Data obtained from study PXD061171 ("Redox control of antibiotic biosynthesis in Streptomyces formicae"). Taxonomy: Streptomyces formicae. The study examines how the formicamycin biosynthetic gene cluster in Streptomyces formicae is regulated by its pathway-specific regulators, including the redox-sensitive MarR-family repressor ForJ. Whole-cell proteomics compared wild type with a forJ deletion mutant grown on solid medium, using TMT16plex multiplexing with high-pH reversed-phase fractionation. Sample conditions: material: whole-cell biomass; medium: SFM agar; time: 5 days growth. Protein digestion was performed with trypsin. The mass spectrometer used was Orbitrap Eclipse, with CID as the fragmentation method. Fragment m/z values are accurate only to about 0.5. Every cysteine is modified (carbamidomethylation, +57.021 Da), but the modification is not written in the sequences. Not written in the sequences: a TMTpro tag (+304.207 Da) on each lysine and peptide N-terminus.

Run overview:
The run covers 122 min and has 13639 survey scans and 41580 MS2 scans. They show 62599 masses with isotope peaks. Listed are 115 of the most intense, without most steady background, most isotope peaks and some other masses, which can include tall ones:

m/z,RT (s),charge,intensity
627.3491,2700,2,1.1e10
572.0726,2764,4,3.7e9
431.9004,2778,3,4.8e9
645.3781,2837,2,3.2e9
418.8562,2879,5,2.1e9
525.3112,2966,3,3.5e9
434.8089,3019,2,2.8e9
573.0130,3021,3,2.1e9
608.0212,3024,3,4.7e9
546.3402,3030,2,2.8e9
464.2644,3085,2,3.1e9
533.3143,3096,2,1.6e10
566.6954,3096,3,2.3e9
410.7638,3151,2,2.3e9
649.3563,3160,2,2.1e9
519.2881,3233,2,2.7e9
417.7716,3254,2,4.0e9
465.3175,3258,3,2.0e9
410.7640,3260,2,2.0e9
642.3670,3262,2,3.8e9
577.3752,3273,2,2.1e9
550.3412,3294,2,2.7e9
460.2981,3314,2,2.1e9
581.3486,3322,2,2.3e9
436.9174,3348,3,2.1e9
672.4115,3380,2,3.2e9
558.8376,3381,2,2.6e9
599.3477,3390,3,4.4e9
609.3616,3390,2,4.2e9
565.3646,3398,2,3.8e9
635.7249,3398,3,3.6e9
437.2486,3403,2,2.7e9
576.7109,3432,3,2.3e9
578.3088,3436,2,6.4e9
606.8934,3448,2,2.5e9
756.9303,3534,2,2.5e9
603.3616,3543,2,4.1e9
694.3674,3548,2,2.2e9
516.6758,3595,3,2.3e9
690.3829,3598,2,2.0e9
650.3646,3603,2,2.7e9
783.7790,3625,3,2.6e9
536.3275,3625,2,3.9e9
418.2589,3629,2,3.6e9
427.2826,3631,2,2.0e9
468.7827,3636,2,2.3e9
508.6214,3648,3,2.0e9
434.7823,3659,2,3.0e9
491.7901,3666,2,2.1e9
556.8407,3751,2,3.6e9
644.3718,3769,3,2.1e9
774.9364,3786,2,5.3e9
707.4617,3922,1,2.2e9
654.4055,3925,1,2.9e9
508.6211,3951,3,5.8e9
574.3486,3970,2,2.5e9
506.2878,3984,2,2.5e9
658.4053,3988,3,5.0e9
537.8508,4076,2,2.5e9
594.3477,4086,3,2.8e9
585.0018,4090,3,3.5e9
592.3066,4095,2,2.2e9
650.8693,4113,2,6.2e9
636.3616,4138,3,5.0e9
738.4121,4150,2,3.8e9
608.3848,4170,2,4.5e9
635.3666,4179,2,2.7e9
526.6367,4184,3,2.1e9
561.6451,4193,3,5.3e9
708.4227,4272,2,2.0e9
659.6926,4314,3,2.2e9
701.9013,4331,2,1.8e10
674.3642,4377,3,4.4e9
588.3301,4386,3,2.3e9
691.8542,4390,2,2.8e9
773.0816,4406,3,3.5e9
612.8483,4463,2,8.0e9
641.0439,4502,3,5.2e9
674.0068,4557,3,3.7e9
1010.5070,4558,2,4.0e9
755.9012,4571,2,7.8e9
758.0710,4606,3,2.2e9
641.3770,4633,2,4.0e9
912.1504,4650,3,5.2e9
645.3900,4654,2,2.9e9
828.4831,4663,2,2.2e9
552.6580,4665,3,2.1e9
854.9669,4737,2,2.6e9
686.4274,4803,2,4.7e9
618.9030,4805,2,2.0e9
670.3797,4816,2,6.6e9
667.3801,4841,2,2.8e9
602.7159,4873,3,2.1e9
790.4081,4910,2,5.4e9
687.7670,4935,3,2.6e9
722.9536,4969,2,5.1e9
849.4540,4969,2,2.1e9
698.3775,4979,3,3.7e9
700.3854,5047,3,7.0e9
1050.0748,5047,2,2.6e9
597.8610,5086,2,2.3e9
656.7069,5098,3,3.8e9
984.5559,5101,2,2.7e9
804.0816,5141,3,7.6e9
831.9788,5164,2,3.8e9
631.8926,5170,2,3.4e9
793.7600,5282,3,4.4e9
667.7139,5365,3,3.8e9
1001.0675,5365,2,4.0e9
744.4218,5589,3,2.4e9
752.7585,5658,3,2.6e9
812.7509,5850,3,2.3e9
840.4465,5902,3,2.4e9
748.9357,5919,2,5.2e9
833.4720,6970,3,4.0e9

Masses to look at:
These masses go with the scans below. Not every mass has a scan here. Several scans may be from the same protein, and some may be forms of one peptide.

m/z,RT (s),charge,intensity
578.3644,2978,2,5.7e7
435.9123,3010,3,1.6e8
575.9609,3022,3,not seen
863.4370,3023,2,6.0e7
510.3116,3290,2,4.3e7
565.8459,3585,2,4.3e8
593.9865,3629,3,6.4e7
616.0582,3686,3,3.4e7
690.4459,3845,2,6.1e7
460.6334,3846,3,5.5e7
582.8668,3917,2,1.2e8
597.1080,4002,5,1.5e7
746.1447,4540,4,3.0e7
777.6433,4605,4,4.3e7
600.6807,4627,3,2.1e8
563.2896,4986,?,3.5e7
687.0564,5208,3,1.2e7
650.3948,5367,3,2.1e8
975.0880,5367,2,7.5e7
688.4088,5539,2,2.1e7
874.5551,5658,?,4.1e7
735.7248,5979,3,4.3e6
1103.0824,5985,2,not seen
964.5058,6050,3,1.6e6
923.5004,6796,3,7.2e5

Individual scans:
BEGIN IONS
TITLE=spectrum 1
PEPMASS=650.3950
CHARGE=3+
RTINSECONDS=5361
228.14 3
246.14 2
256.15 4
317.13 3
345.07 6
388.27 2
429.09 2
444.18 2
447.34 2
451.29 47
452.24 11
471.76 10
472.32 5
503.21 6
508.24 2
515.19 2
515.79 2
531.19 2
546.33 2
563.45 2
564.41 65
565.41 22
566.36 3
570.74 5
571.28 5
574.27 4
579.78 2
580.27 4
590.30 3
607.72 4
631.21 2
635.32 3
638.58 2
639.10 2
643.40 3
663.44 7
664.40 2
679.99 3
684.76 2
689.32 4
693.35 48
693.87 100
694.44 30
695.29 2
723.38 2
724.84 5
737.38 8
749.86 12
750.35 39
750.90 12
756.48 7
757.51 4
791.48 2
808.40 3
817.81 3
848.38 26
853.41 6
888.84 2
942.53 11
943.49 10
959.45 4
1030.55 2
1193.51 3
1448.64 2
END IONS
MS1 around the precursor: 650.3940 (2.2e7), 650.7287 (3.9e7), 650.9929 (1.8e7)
Matched peaks: y1 +K (451.29) | y2 +L (564.41) | y3 +V (663.44) | y4 +Q (791.48) | y7 +WSE (1193.51) | b2 +AA (447.34) | b4 +PV (643.40) | b5 +L (756.48) | b6 +W (942.53) | b6++ (471.76) | b10++ (693.87) | b11++ +L (750.35) | y2-H2O (546.33) | y1 13C (452.24) | y2 13C (565.41) | y3 13C (664.40) | b5 13C (757.51)
Best candidate: AAPVLWSEQVLK
Match confidence: 99%
Runners-up: none close
From: Arginine biosynthesis bifunctional protein ArgJ (argJ, A0A291Q4D9)

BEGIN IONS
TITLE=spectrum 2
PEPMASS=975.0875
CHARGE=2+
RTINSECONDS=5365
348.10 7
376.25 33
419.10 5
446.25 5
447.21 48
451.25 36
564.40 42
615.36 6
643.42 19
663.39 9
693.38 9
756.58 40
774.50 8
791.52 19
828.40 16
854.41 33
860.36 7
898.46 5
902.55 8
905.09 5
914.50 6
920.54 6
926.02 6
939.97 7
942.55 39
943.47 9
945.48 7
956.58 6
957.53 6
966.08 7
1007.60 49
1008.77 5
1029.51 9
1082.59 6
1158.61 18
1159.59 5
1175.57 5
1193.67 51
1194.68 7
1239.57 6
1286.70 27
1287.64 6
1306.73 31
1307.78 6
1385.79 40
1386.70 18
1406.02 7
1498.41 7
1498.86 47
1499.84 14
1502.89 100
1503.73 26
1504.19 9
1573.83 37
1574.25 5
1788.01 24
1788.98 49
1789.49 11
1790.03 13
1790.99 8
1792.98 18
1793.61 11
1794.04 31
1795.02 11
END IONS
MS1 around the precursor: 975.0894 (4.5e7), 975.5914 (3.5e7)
Same neutral mass as scan 1, in a different charge state and at about the same time. The peaks in common include that scan's b4, b5, b6, y1, y2, y3, y4 and y7.
Matched peaks: y1 +K (451.25) | y2 +L (564.40) | y3 +V (663.39) | y4 +Q (791.52) | y5 +E (920.54) | y6 +S (1007.60) | y7 +W (1193.67) | y8 +L (1306.73) | y10 +PV (1502.89) | y11 +A (1573.83) | b1 +A (376.25) | b2 +A (447.21) | b4 +PV (643.42) | b5 +L (756.58) | b6 +W (942.55) | b7 +S (1029.51) | b8 +E (1158.61) | b9 +Q (1286.70) | b10 +V (1385.79) | b11 +L (1498.86) | y4-NH3 (774.50) | y5-H2O (902.55) | y7-H2O (1175.57) | a4 (615.36) | a6 (914.50) | precursor-H2O++ (966.08) | b6 13C (943.47) | y6 13C (1008.77) | b8 13C (1159.59) | y7 13C (1194.68) | b9 13C (1287.64) | y8 13C (1307.78) | b10 13C (1386.70) | b11 13C (1499.84) | y10 13C (1503.73)
Best candidate: AAPVLWSEQVLK
Match confidence: 99%
Runners-up: none close
From: Arginine biosynthesis bifunctional protein ArgJ (argJ, A0A291Q4D9)

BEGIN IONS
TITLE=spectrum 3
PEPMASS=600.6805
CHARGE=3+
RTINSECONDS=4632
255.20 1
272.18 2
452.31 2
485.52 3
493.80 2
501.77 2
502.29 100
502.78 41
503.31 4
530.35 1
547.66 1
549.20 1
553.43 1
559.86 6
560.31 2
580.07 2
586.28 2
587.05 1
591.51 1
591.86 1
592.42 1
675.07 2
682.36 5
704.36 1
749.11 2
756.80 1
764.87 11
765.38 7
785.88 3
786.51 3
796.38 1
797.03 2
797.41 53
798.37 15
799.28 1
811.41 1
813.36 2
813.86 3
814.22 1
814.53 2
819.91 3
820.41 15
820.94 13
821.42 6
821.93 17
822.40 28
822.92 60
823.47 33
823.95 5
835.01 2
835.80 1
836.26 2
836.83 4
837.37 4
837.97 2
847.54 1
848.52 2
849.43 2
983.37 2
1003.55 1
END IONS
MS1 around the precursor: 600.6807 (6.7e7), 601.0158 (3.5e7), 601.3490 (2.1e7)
Matched peaks: y2 +PR (272.18) | y5++ +WLK (502.29) | y6++ +D (559.86) | b3 +FTE (682.36) | b4 +D (797.41) | b7++ +WLK (764.87) | b4 13C (798.37)
Best candidate: FTEDWLKPR
Match confidence: 99%
Runners-up: none close
From: exo-alpha-sialidase (KY5_6912c, A0A291QJD6)

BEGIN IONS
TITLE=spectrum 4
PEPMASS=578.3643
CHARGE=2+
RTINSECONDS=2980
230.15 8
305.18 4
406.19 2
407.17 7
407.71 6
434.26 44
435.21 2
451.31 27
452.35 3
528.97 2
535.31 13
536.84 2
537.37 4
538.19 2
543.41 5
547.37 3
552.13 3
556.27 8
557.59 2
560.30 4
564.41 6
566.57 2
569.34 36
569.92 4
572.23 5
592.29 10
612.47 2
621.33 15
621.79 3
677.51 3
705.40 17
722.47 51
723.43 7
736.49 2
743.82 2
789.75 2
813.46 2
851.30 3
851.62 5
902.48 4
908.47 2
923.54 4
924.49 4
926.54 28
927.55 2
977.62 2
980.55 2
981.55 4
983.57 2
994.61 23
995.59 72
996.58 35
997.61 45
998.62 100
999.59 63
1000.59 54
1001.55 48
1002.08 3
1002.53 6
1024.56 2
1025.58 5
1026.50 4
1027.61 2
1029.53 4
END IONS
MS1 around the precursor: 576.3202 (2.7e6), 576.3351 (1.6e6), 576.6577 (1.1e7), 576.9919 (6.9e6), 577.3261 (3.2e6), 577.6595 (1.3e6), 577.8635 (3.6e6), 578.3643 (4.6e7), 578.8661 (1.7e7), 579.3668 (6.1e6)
Matched peaks: -
Best candidate: unknown

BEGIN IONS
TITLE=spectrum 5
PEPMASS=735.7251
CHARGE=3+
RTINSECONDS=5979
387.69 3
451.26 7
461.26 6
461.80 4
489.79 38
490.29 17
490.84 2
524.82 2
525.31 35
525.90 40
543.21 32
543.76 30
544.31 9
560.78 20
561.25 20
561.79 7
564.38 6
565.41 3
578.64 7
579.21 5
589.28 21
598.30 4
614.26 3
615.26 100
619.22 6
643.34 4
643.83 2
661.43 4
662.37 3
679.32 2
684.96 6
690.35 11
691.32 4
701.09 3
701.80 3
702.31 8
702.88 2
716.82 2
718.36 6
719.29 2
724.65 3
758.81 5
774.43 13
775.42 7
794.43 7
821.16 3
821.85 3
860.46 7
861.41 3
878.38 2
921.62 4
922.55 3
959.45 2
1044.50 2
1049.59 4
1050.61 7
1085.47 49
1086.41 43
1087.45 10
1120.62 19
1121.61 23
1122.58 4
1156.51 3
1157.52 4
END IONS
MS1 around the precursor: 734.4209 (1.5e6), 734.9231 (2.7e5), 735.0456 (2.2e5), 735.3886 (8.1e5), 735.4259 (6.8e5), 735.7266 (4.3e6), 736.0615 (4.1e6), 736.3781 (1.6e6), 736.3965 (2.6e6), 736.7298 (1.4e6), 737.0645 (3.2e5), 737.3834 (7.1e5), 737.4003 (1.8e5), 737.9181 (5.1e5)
Matched peaks: y5 (619.22) | y6 +A (690.35) | y8 +GL (860.46) | y10 +PQ (1085.47) | y10++ (543.21) | y11 +A (1156.51) | y12++ +A (614.26) | b3 +VAW (661.43) | b4 +L (774.43) | b5 +F (921.62) | b6++ +G (489.79) | b7 +A (1049.59) | b7++ (525.31) | b8 +A (1120.62) | b8++ (560.78) | y6 13C (691.32) | b4 13C (775.42) | y8 13C (861.41) | b5 13C (922.55) | y10 13C (1086.41)
Best candidate: VAWLFGAAPQGLADDVDR
Match confidence: 99%
Runners-up: none close
From: Glucosamine-6-phosphate deaminase [isomerizing], alternative (KY5_0986, A0A291Q3F9)

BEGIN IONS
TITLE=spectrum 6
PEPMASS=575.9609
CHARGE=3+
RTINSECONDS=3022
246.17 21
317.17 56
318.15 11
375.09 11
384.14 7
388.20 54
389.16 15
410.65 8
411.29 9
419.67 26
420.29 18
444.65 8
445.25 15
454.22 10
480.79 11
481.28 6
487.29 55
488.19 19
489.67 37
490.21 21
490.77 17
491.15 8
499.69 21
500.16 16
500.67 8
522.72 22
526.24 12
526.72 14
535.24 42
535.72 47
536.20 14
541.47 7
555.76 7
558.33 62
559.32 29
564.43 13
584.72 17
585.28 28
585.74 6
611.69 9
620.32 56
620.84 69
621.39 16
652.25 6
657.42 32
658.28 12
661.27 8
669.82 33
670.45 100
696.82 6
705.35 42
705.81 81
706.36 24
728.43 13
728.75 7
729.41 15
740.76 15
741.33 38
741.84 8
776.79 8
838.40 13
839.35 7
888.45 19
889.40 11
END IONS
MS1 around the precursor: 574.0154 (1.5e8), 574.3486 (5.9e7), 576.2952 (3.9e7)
Matched peaks: y2 +AR (246.17) | y3 +A (317.17) | y4 +A (388.20) | y5 +V (487.29) | y6 +A (558.33) | y7 +V (657.42) | y8 +A (728.43) | y9 +C (888.45) | y9++ (444.65) | b5++ (384.14) | b6 +A (838.40) | b7++ +C (499.69) | b8++ +A (535.72) | b9++ +V (584.72) | b10++ +A (620.32) | b11++ +V (669.82) | b12++ +A (705.81) | b13++ +A (741.33) | b8-H2O++ (526.24) | y4 13C (389.16) | y5 13C (488.19) | y7 13C (658.28) | b6 13C (839.35) | y9 13C (889.40)
Best candidate: SCGTGACAVAVAAAR
Match confidence: 99%
Runners-up: none close
From: Diaminopimelate epimerase (dapF, A0ABY3WGH5)

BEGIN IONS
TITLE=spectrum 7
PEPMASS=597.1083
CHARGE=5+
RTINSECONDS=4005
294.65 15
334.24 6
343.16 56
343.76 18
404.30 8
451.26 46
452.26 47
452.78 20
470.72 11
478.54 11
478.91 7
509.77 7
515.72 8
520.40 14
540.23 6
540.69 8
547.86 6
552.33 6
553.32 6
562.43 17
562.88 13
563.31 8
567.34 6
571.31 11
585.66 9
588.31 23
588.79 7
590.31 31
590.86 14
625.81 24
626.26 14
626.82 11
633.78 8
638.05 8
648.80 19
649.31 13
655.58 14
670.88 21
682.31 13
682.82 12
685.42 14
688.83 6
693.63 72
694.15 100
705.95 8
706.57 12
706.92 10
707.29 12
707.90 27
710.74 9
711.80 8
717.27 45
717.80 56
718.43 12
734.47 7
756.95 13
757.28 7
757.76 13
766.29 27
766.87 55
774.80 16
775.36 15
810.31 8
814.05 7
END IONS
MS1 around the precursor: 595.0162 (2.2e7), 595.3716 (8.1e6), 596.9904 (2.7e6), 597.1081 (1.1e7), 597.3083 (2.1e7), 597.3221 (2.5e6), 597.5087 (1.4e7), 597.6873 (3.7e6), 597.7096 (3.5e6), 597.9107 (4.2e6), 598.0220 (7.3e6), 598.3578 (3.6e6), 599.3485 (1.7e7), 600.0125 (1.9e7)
Matched peaks: y1 +K (451.26) | y2 +H (588.31) | y2++ (294.65) | y3 +P (685.42) | y3++ (343.16) | y5++ +AF (452.26) | y6++ +D (509.77) | y7++ +D (567.34) | y8++ +Y (648.80) | b8++ (590.31) | b9++ +A (625.81) | b10++ +I (682.31) | b11++ +G (710.74) | b12++ +Q (774.80) | b16+++ (693.63) | y2-NH3 (571.31) | y9++ or b17+++ (717.80)
Best candidate: RGQAEAFDAIGQHYDDAFPHK
Match confidence: 99%
Runners-up: none close
From: Putative methyltransferase (KY5_5166c, A0A291QFD0)

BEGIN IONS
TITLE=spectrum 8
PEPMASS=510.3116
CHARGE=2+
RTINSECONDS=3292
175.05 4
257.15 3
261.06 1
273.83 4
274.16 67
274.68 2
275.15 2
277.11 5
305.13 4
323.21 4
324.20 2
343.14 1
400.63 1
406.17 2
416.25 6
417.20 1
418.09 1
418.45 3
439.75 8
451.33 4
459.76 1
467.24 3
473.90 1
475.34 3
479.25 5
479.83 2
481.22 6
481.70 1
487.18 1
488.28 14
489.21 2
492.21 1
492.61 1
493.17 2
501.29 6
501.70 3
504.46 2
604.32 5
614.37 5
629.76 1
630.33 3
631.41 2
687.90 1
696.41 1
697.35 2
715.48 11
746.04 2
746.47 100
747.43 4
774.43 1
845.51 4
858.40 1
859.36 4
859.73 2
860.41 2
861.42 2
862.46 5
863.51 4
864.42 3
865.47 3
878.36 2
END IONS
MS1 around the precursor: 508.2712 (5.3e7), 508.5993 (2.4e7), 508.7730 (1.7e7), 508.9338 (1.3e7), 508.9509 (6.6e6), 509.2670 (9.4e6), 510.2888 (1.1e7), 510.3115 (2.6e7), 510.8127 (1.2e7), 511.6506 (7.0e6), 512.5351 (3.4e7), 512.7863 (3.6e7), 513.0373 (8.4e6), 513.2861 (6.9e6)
Matched peaks: y1 +R (175.05) | y2 +V (274.16) | y4 +VD (488.28) | b2 +IG (475.34) | b5 +GVD (746.47) | b6 +V (845.51) | y2-NH3 (257.15) | precursor-H2O++ (501.29) | y4 13C (489.21) | b5 13C (747.43)
Best candidate: IGGVDVR
Match confidence: 85%
Runners-up: AIAADVR 10%
Another sequence also explains some of the peaks.
From: Putative ABC-transport protein (KY5_7328, A0A291QLF5)

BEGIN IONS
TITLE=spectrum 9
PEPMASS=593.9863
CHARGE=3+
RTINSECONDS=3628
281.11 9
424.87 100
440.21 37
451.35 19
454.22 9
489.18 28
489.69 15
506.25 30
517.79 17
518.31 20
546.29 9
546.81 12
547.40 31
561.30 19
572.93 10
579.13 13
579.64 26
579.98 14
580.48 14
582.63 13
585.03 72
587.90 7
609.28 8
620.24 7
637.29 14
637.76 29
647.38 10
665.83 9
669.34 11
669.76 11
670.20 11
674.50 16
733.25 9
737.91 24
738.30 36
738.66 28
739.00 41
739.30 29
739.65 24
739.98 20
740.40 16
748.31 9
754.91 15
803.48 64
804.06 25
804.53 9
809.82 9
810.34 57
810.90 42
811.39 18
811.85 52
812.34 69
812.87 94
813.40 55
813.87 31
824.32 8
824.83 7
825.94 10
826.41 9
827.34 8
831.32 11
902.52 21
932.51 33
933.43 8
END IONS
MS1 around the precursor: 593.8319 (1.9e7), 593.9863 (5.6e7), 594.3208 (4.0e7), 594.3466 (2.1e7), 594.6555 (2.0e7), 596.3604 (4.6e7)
Matched peaks: y4 (506.25) | y6++ +WR (424.87) | b2 +QQ (561.30) | b5 +IEE (932.51) | b7++ +WR (637.76) | y7++ or y4-NH3 (489.18) | b3 or y10++ (674.50) | b4 or b10++ (803.48) | precursor-H2O+++ (587.90) | b5 13C (933.43)
Best candidate: QQIEEWRPAYR
Match confidence: 50%
Runners-up: QQLEEWRPAYR 50%
Mass alone cannot separate the I and L versions.
From: histidine kinase (J4032_32335, A0ABY3WW69)

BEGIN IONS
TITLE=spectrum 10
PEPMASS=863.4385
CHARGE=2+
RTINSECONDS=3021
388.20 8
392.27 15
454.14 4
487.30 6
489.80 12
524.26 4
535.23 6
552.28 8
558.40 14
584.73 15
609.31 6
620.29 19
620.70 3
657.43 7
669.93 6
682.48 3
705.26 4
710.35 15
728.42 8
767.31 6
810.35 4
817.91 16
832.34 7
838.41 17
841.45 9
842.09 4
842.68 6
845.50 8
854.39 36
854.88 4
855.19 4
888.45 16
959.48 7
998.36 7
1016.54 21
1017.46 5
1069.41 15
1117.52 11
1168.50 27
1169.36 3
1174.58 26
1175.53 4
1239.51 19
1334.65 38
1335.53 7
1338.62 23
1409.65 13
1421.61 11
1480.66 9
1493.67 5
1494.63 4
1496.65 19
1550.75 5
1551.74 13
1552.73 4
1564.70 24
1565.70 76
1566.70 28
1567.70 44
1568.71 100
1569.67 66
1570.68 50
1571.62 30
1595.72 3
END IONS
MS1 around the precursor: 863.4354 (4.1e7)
Same neutral mass as scan 6, in a different charge state and at about the same time. Recurring here: scan 6's b6, y4, y5, y6, y7, y8 and y9.
Matched peaks: y4 (388.20) | y5 +V (487.30) | y6 +A (558.40) | y7 +V (657.43) | y8 +A (728.42) | y9 +C (888.45) | y10 +A (959.48) | y11 +G (1016.54) | y12 +T (1117.52) | y13 +G (1174.58) | y14 +C (1334.65) | b1 +S (392.27) | b2 +C (552.28) | b3 +G (609.31) | b4 +T (710.35) | b5 +G (767.31) | b6 +A (838.41) | b7 +C (998.36) | b8 +A (1069.41) | b9 +V (1168.50) | b10 +A (1239.51) | b11 +V (1338.62) | b12 +A (1409.65) | b13 +A (1480.66) | b14 +A (1551.74) | a2 (524.26) | a4 (682.48) | a6 (810.35) | precursor-H2O++ (854.39) | y11 13C (1017.46) | b9 13C (1169.36) | y13 13C (1175.53) | y14 13C (1335.53) | b14 13C (1552.73)
Best candidate: SCGTGACAVAVAAAR
Match confidence: 99%
Runners-up: none close
From: Diaminopimelate epimerase (dapF, A0ABY3WGH5)

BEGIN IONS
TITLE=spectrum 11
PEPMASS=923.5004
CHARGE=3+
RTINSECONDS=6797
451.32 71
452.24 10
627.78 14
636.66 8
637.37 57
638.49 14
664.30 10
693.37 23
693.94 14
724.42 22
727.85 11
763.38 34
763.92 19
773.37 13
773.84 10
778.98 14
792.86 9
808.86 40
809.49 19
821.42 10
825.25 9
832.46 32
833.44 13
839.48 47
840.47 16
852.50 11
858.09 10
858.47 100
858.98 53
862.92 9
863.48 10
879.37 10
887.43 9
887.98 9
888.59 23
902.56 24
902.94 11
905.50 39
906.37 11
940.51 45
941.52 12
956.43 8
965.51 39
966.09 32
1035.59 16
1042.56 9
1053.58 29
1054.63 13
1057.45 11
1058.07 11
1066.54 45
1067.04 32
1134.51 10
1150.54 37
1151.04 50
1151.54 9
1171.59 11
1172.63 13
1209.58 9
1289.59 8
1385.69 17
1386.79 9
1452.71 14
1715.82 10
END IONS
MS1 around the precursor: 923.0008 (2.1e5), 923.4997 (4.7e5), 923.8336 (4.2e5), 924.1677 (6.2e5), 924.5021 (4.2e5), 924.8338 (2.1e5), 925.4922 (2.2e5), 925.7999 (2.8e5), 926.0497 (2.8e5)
Matched peaks: y1 +K (451.32) | y2 +W (637.37) | y3 +S (724.42) | y4 +D (839.48) | y5 +T (940.51) | y6 +L (1053.58) | b3 +MLD (664.30) | b5 +PA (832.46) | b7 +PL (1042.56) | b10 +TEI (1385.69) | b10++ (693.37) | b11++ +C (773.37) | b12++ +A (808.86) | b13 +V (1715.82) | b13++ (858.47) | b15++ +LT (965.51) | b17++ +DS (1066.54) | y4-H2O (821.42) | y6-H2O (1035.59) | b15-H2O++ (956.43) | b18-H2O++ (1150.54) | y1 13C (452.24) | y2 13C (638.49) | b5 13C (833.44) | y4 13C (840.47) | y5 13C (941.52) | y6 13C (1054.63) | b10 13C (1386.79)
Best candidate: MLDPAPLTEICAVLTDSWK
Match confidence: 99%
Runners-up: none close
From: Siderophore biosynthesis non-ribosomal peptide synthetase modules, Bacillibactin synthetase component F (KY5_0912, A0A291Q2E3)

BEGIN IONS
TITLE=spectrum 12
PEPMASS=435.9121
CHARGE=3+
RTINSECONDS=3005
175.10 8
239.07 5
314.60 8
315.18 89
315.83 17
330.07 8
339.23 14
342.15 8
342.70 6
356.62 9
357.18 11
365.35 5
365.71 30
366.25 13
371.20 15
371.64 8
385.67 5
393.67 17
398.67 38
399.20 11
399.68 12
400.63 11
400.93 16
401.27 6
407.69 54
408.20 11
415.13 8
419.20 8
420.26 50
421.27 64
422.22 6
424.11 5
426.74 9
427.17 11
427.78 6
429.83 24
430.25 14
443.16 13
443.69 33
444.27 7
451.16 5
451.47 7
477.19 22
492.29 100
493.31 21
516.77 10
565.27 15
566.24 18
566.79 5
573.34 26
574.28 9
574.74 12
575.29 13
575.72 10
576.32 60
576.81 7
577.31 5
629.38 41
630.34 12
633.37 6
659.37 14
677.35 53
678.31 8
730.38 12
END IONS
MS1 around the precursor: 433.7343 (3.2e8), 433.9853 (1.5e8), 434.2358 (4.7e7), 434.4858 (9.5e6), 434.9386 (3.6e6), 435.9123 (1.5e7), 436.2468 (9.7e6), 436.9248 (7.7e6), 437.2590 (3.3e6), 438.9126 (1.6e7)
Matched peaks: y1 +R (175.10) | y3 +FV (421.27) | y4 +A (492.29) | y5 +H (629.38) | y5++ (315.18) | y6 +T (730.38) | y6++ (365.71) | y7++ +V (415.13) | b1 +D (420.26) | b2 +G (477.19) | b3 +V (576.32) | b4 +T (677.35) | b4++ (339.23) | b5++ +H (407.69) | b6++ +A (443.16) | b7++ +F (516.77) | b8++ +V (566.24) | b4-H2O (659.37) | b5-H2O++ (398.67) | precursor-H2O+++ (430.25) | y3 13C (422.22) | y4 13C (493.31) | y5 13C (630.34) | b4 13C (678.31)
Best candidate: DGVTHAFVR
Match confidence: 99%
Runners-up: none close
From: Beta-ketoacyl synthase N-terminal domain-containing protein (KY5_4559c, A0A291QDK1)

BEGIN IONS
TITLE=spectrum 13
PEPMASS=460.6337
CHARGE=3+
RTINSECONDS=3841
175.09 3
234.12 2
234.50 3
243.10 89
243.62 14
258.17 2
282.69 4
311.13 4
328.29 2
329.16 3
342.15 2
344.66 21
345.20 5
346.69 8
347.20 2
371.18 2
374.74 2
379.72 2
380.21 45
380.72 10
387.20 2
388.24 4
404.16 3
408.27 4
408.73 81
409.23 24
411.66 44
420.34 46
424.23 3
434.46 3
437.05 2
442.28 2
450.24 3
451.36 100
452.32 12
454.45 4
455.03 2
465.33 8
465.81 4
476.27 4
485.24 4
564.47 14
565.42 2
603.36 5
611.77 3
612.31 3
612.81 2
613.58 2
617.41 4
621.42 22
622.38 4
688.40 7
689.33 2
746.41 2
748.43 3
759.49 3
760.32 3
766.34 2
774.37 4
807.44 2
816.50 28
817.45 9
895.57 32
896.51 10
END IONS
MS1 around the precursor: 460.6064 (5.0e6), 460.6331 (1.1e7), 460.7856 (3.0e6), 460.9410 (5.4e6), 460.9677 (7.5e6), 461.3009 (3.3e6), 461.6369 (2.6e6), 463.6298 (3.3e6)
Matched peaks: y1 +K (451.36) | y2 +I (564.47) | y2++ (282.69) | y3 +G (621.42) | y4++ +A (346.69) | b4 (617.41) | b5 +A (688.40) | b5++ (344.66) | b6 +A (759.49) | b6++ (380.21) | b7 +G (816.50) | b7++ (408.73) | b8++ +I (465.33) | a3 (476.27) | y1 13C (452.32) | y2 13C (565.42) | y3 13C (622.38) | b5 13C (689.33) | b7 13C (817.45)
Best candidate: AAGIAAGIK
Match confidence: 99%
Runners-up: none close
From: Arginine biosynthesis bifunctional protein ArgJ (argJ, A0A291Q4D9)

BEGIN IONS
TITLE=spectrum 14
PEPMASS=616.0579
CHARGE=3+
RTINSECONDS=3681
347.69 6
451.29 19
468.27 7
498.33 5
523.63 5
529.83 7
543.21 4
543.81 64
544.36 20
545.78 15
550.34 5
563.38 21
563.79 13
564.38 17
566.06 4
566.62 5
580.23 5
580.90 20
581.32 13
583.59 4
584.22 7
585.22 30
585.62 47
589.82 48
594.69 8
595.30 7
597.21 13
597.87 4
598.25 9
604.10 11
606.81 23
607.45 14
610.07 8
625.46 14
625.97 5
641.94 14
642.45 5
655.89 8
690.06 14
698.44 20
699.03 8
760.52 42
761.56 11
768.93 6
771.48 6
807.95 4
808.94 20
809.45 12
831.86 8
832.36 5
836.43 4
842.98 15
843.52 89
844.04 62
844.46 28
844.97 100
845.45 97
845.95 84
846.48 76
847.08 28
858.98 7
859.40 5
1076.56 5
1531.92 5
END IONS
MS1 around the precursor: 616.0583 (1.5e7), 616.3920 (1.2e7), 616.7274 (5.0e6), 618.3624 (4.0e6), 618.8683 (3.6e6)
Matched peaks: y1 +K (451.29) | y4 +PVL (760.52) | y6++ +GK (625.46) | b1 +Y (468.27) | b4++ +EGK (543.81) | b6++ +PV (641.94) | b7++ +L (698.44) | b2 or y5++ (597.21) | precursor-H2O+++ (610.07) | y4 13C (761.56)
Best candidate: YEGKPVLK
Match confidence: 90%
Runners-up: none close
From: Lon-like protease with PDZ domain (KY5_3077c, A0A291Q9D9)

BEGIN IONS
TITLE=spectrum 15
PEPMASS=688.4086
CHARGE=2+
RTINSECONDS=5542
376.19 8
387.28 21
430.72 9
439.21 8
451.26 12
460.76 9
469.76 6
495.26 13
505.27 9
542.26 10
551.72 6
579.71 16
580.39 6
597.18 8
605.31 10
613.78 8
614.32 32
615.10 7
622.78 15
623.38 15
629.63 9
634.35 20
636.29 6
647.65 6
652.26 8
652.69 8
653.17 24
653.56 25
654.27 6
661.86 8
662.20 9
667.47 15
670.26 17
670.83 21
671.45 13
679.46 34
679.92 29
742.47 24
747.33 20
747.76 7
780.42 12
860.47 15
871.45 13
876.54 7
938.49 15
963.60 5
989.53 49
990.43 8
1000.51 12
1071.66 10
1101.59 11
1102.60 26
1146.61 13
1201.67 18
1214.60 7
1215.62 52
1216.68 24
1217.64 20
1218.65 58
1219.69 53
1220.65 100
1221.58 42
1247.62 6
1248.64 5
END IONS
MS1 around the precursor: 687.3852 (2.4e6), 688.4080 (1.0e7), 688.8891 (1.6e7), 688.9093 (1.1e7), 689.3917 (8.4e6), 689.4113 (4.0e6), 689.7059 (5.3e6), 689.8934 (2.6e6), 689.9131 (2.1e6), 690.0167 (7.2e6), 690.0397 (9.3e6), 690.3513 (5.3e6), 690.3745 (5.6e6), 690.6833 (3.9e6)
Matched peaks: y3 +LVR (387.28) | y6 +LLE (742.47) | y7 +E (871.45) | y8 +E (1000.51) | b1 +A (376.19) | b2 +E (505.27) | b3 +E (634.35) | b4 +L (747.33) | b5 +L (860.47) | b6 +E (989.53) | b7 +L (1102.60) | b8 +V (1201.67) | precursor-H2O++ (679.46) | b6 13C (990.43)
Best candidate: AEELLELVR
Match confidence: 99%
Runners-up: none close
From: ABC-type probable sulfate transporter, ATPase component (KY5_6339c, A0A291QIK6)

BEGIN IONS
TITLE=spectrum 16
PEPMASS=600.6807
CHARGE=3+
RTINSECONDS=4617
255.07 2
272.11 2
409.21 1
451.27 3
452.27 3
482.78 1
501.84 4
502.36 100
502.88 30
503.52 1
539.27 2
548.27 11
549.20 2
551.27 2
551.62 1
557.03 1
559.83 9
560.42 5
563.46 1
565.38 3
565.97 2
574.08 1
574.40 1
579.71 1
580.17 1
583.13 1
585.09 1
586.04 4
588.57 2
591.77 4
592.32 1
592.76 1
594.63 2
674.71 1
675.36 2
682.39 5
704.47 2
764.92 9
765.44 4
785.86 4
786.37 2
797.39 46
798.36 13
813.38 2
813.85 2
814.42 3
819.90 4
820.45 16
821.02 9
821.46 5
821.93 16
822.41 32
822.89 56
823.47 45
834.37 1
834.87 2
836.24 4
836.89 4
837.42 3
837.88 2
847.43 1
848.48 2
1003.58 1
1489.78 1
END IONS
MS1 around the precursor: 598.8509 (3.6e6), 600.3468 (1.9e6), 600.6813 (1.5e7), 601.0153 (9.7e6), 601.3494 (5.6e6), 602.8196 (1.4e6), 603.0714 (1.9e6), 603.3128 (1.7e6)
The same precursor as scan 3 and at about the same time. Shared peaks include that scan's b3, b4, b7++, y5++ and y6++.
Matched peaks: y5++ (502.36) | y6++ +D (559.83) | b3 +FTE (682.39) | b4 +D (797.39) | b7++ +WLK (764.92) | b8++ +P (813.85) | b4 13C (798.36)
Best candidate: FTEDWLKPR
Match confidence: 99%
Runners-up: none close
From: exo-alpha-sialidase (KY5_6912c, A0A291QJD6)

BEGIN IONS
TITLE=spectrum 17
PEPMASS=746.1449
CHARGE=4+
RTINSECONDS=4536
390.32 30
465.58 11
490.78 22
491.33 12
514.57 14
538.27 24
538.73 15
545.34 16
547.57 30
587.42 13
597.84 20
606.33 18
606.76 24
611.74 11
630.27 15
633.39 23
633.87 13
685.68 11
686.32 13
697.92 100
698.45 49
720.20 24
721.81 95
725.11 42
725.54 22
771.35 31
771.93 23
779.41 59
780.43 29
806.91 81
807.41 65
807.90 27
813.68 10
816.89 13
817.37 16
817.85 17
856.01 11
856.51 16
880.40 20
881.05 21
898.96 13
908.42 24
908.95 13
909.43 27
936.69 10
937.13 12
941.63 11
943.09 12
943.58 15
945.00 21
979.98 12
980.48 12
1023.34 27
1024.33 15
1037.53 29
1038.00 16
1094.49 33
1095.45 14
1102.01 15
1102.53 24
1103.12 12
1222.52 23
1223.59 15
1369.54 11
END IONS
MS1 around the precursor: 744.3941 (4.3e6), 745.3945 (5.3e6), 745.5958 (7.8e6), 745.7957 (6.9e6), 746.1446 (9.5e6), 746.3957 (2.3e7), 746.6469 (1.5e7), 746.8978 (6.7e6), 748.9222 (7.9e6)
Matched peaks: y5 (545.34) | y7 +PH (779.41) | y7++ (390.32) | y8 +E (908.42) | y9 +D (1023.34) | y10 +A (1094.49) | y12 +GA (1222.52) | y12++ (611.74) | y13 +F (1369.54) | b4++ (490.78) | b6++ +LT (597.84) | b7++ +A (633.39) | b8++ +E (697.92) | b9++ +F (771.35) | b10++ +A (806.91) | b11++ +F (880.40) | b12++ +G (909.43) | b14++ +AA (979.98) | b15++ +D (1037.53) | b16++ +E (1102.53) | y18++ or b13++ (945.00) | y7 13C (780.43) | y9 13C (1024.33) | y10 13C (1095.45) | y12 13C (1223.59)
Best candidate: KGADLTAEFAFGAADEPHEGALR
Match confidence: 99%
Runners-up: none close
From: Beta-ketoacyl synthase N-terminal domain-containing protein (KY5_4559c, A0A291QDK1)

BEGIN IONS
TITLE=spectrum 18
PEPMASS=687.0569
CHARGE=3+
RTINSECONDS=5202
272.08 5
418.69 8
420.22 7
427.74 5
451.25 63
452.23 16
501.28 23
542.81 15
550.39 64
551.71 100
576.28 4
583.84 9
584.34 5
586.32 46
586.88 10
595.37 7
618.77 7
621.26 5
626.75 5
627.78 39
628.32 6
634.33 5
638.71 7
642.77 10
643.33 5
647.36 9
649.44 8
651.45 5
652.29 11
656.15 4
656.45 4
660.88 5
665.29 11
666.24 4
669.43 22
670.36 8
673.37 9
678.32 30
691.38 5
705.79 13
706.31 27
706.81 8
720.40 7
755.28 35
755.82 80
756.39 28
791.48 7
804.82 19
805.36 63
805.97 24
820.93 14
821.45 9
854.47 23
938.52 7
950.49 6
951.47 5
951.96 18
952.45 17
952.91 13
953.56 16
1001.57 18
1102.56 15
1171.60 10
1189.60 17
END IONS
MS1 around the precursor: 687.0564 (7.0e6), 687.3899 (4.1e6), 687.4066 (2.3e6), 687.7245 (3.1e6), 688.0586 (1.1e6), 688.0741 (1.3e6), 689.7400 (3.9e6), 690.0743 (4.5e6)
Matched peaks: y1 +K (451.25) | y3 +VV (649.44) | b4 (621.26) | b5 +V (720.40) | b6 +A (791.48) | b7 +F (938.52) | b9++ +DL (583.84) | b11++ +DE (706.31) | b13++ +VV (805.36) | y2 or b3 (550.39) | y11++ or b12++ (755.28) | y1 13C (452.23)
Best candidate: TGSAVAFDLDEVVK
Match confidence: 90%
Runners-up: none close
From: histidine kinase (J4032_32335, A0ABY3WW69)

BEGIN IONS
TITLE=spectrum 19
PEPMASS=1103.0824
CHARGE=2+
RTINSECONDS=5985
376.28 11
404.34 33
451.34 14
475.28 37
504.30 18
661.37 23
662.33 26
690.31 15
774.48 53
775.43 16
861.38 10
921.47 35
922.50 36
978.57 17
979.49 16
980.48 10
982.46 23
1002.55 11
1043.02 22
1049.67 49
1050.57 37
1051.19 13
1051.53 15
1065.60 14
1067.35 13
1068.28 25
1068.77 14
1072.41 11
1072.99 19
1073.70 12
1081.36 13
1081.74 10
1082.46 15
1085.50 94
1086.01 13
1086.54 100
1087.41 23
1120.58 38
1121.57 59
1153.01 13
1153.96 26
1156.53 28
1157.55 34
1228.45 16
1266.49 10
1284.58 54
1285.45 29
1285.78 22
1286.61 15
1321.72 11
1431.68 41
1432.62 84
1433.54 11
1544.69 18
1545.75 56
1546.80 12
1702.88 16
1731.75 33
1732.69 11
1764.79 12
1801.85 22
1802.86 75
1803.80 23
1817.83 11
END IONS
The same neutral mass as scan 5, at another charge and at about the same time. Shared peaks include that scan's b3, b4, b5, b7, b8, y6, y10 and y11.
Matched peaks: y4 (504.30) | y6 +AD (690.31) | y10 (1085.50) | y11 +A (1156.53) | y13 +GA (1284.58) | y14 +F (1431.68) | y15 +L (1544.69) | y17 +AW (1801.85) | b1 +V (404.34) | b2 +A (475.28) | b3 +W (661.37) | b4 +L (774.48) | b5 +F (921.47) | b6 +G (978.57) | b7 +A (1049.67) | b8 +A (1120.58) | y13-H2O (1266.49) | a1 (376.28) | b4 13C (775.43) | b7 13C (1050.57) | y13 13C (1285.45)
Best candidate: VAWLFGAAPQGLADDVDR
Match confidence: 99%
Runners-up: none close
From: Glucosamine-6-phosphate deaminase [isomerizing], alternative (KY5_0986, A0A291Q3F9)

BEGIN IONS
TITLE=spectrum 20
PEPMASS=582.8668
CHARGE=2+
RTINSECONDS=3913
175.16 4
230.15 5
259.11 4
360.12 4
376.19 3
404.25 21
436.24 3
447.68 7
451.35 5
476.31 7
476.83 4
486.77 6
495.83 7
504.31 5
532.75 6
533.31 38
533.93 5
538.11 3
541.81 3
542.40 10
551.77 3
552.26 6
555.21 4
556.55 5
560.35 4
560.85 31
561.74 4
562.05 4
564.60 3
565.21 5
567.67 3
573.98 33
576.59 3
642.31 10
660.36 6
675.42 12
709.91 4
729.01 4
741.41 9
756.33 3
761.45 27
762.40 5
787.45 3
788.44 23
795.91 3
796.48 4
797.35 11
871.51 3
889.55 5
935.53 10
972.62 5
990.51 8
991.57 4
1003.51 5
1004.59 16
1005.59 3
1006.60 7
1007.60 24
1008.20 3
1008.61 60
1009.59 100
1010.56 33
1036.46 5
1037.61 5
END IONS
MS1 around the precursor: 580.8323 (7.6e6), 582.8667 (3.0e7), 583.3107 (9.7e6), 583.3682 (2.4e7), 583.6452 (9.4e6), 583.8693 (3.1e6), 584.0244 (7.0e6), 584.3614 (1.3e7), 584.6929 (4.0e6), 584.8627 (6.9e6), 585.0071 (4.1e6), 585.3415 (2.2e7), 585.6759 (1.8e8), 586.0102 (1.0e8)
Matched peaks: y1 +R (175.16) | y6 (660.36) | y7 +T (761.45) | b1 +V (404.25) | b4 +TGL (675.42) | b5 +I (788.44) | b6 +T (889.55) | b7 +T (990.51) | y2-NH3 (259.11) | y3-NH3 (360.12) | y6-H2O (642.31) | b6-H2O (871.51) | b7-H2O (972.62) | a1 (376.19) | precursor-H2O++ (573.98) | y7 13C (762.40) | b7 13C (991.57)
Best candidate: VTGLITTR
Match confidence: 99%
Runners-up: none close
From: exo-alpha-sialidase (KY5_6912c, A0A291QJD6)

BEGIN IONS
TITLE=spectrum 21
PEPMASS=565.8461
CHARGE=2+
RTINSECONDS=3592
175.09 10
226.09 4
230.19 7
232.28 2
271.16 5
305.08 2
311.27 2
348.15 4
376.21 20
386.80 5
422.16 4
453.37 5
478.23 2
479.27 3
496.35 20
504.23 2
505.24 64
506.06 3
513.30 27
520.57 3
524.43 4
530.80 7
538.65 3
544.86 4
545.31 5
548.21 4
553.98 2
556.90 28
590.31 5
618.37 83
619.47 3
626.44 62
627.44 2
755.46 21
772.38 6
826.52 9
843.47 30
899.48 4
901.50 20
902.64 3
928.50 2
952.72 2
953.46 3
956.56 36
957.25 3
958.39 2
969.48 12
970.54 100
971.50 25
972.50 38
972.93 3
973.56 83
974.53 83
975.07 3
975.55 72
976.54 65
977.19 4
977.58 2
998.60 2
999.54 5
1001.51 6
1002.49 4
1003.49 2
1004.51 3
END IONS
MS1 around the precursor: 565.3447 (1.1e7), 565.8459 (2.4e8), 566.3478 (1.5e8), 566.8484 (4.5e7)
Matched peaks: y1 +R (175.09) | y5 (513.30) | y6 +I (626.44) | y7 +E (755.46) | b1 +A (376.21) | b2 +E (505.24) | b3 +I (618.37) | b5 +PG (772.38) | b6 +A (843.47) | b7 +L (956.56) | y2-NH3 (271.16) | y5-NH3 (496.35) | a1 (348.15) | a3 (590.31) | precursor-H2O++ (556.90) | b2 13C (506.06) | b3 13C (619.47) | y6 13C (627.44)
Best candidate: AEIPGALR
Match confidence: 99%
Runners-up: none close
From: Putative methyltransferase (KY5_5166c, A0A291QFD0)

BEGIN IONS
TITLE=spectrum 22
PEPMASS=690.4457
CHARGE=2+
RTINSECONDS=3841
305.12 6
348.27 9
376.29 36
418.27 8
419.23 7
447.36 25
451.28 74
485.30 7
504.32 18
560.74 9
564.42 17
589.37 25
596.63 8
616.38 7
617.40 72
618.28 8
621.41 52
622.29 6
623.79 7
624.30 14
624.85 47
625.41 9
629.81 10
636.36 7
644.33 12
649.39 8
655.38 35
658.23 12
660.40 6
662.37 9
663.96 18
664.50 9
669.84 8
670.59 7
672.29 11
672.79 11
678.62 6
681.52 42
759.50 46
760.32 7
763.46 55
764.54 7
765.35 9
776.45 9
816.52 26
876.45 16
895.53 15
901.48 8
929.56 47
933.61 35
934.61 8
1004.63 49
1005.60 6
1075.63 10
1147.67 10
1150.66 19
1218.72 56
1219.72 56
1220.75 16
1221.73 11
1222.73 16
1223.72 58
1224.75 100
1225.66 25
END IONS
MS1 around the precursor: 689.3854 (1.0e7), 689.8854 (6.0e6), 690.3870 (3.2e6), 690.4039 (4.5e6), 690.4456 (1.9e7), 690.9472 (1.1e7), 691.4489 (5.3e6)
Same neutral mass as scan 13, in a different charge state and at about the same time. Recurring here: scan 13's b4, b6, b7, y1, y2 and y3.
Matched peaks: y1 +K (451.28) | y2 +I (564.42) | y3 +G (621.41) | y5 +AA (763.46) | y6 +I (876.45) | y7 +G (933.61) | y8 +A (1004.63) | b1 +A (376.29) | b2 +A (447.36) | b3 +G (504.32) | b4 +I (617.40) | b6 +AA (759.50) | b7 +G (816.52) | b8 +I (929.56) | a1 (348.27) | a4 (589.37) | a5 (660.40) | a8 (901.48) | precursor-H2O++ (681.52) | b4 13C (618.28) | y3 13C (622.29) | b6 13C (760.32) | y5 13C (764.54) | y7 13C (934.61) | y8 13C (1005.60)
Best candidate: AAGIAAGIK
Match confidence: 99%
Runners-up: none close
From: Arginine biosynthesis bifunctional protein ArgJ (argJ, A0A291Q4D9)

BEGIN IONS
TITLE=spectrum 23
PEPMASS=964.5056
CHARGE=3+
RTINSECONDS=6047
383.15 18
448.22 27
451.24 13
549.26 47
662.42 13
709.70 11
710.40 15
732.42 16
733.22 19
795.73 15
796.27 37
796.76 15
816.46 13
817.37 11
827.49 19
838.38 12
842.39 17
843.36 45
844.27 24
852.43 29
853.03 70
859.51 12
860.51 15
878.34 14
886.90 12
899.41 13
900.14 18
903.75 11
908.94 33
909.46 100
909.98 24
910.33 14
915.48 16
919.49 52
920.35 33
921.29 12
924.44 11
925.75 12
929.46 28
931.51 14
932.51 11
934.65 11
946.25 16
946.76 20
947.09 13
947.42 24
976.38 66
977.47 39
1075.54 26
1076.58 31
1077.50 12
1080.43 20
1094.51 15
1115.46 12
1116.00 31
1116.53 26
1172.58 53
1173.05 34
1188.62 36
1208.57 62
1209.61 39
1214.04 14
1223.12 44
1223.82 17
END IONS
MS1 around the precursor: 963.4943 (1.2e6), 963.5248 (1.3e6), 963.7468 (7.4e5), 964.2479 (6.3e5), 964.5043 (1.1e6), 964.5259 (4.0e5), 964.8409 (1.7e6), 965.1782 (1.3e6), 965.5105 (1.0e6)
Matched peaks: y4 (448.22) | y5 +T (549.26) | y6 +I (662.42) | y9 +GEA (919.49) | y10 +G (976.38) | y11 +V (1075.54) | y12 +I (1188.62) | y18++ (899.41) | b4 (732.42) | b5 +Q (860.51) | b7 +YA (1094.51) | b8 +N (1208.57) | b12++ (796.27) | b13++ +I (852.43) | b14++ +I (909.46) | b19++ (1116.00) | b20++ +I (1172.58) | b21++ +T (1223.12) | b7-H2O (1076.58) | y17++ or b5-H2O (842.39) | b13-H2O++ or b5-NH3 (843.36) | y21++ or b18++ (1080.43) | y9 13C (920.35) | y10 13C (977.47) | b7-H2O 13C (1077.50) | b8 13C (1209.61)
Best candidate: NAIEQYANPLGDIIVGGEAITGSER
Match confidence: 99%
Runners-up: none close
From: Cell division protein FtsI [Peptidoglycan synthetase] (KY5_1796, A0A291Q5V0)

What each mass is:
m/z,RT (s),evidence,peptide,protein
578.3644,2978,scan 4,unknown,-
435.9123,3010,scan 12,DGVTHAFVR,Beta-ketoacyl synthase N-terminal domain-containing protein (A0A291QDK1)
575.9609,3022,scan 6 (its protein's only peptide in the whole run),SCGTGACAVAVAAAR,dapF (rests on one peptide)
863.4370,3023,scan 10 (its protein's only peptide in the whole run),SCGTGACAVAVAAAR,dapF (rests on one peptide)
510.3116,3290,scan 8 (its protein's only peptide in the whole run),IGGVDVR,Putative ABC-transport protein (A0A291QLF5) (rests on one peptide)
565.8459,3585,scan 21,AEIPGALR,Putative methyltransferase (A0A291QFD0)
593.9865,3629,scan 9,QQIEEWRPAYR (I or L uncertain),histidine kinase (A0ABY3WW69)
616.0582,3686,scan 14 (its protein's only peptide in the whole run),YEGKPVLK,Lon-like protease with PDZ domain (A0A291Q9D9) (rests on one peptide)
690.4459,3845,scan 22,AAGIAAGIK,argJ
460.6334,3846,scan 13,AAGIAAGIK,argJ
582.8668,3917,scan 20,VTGLITTR,exo-alpha-sialidase (A0A291QJD6)
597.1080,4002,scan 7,RGQAEAFDAIGQHYDDAFPHK,Putative methyltransferase (A0A291QFD0)
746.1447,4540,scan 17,KGADLTAEFAFGAADEPHEGALR,Beta-ketoacyl synthase N-terminal domain-containing protein (A0A291QDK1)
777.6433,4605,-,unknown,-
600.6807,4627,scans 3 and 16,FTEDWLKPR,exo-alpha-sialidase (A0A291QJD6)
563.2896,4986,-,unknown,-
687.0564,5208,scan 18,TGSAVAFDLDEVVK,histidine kinase (A0ABY3WW69)
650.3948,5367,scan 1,AAPVLWSEQVLK,argJ
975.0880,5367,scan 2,AAPVLWSEQVLK,argJ
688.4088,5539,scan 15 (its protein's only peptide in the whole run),AEELLELVR,"ABC-type probable sulfate transporter, ATPase component (A0A291QIK6) (rests on one peptide)"
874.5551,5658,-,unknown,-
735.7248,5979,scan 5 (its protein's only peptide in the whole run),VAWLFGAAPQGLADDVDR,"Glucosamine-6-phosphate deaminase [isomerizing], alternative (A0A291Q3F9) (rests on one peptide)"
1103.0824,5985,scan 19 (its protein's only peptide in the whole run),VAWLFGAAPQGLADDVDR,"Glucosamine-6-phosphate deaminase [isomerizing], alternative (A0A291Q3F9) (rests on one peptide)"
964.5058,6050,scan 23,NAIEQYANPLGDIIVGGEAITGSER,Cell division protein FtsI [Peptidoglycan synthetase] (A0A291Q5V0)
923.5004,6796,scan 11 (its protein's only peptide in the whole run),MLDPAPLTEICAVLTDSWK,"Siderophore biosynthesis non-ribosomal peptide synthetase modules, Bacillibactin synthetase component F (A0A291Q2E3) (rests on one peptide)"

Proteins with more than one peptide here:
- Scans 1, 2, 13 and 22: 2 peptides of Arginine biosynthesis bifunctional protein ArgJ (argJ, A0A291Q4D9). These scans cover residues 11-19 and 49-60 of its 384 residues.
- Scans 3, 16 and 20: 2 peptides of exo-alpha-sialidase (KY5_6912c, A0A291QJD6). These scans cover residues 394-402 and 501-508 of its 626 residues.
- Scans 7 and 21: 2 peptides of Putative methyltransferase (KY5_5166c, A0A291QFD0). These scans cover residues 6-26 and 124-131 of its 213 residues.
- Scans 9 and 18: 2 peptides of histidine kinase (J4032_32335, A0ABY3WW69). These scans cover residues 267-291 of its 437 residues.
- Scans 12 and 17: 2 peptides of Beta-ketoacyl synthase N-terminal domain-containing protein (KY5_4559c, A0A291QDK1). These scans cover residues 187-218 of its 295 residues.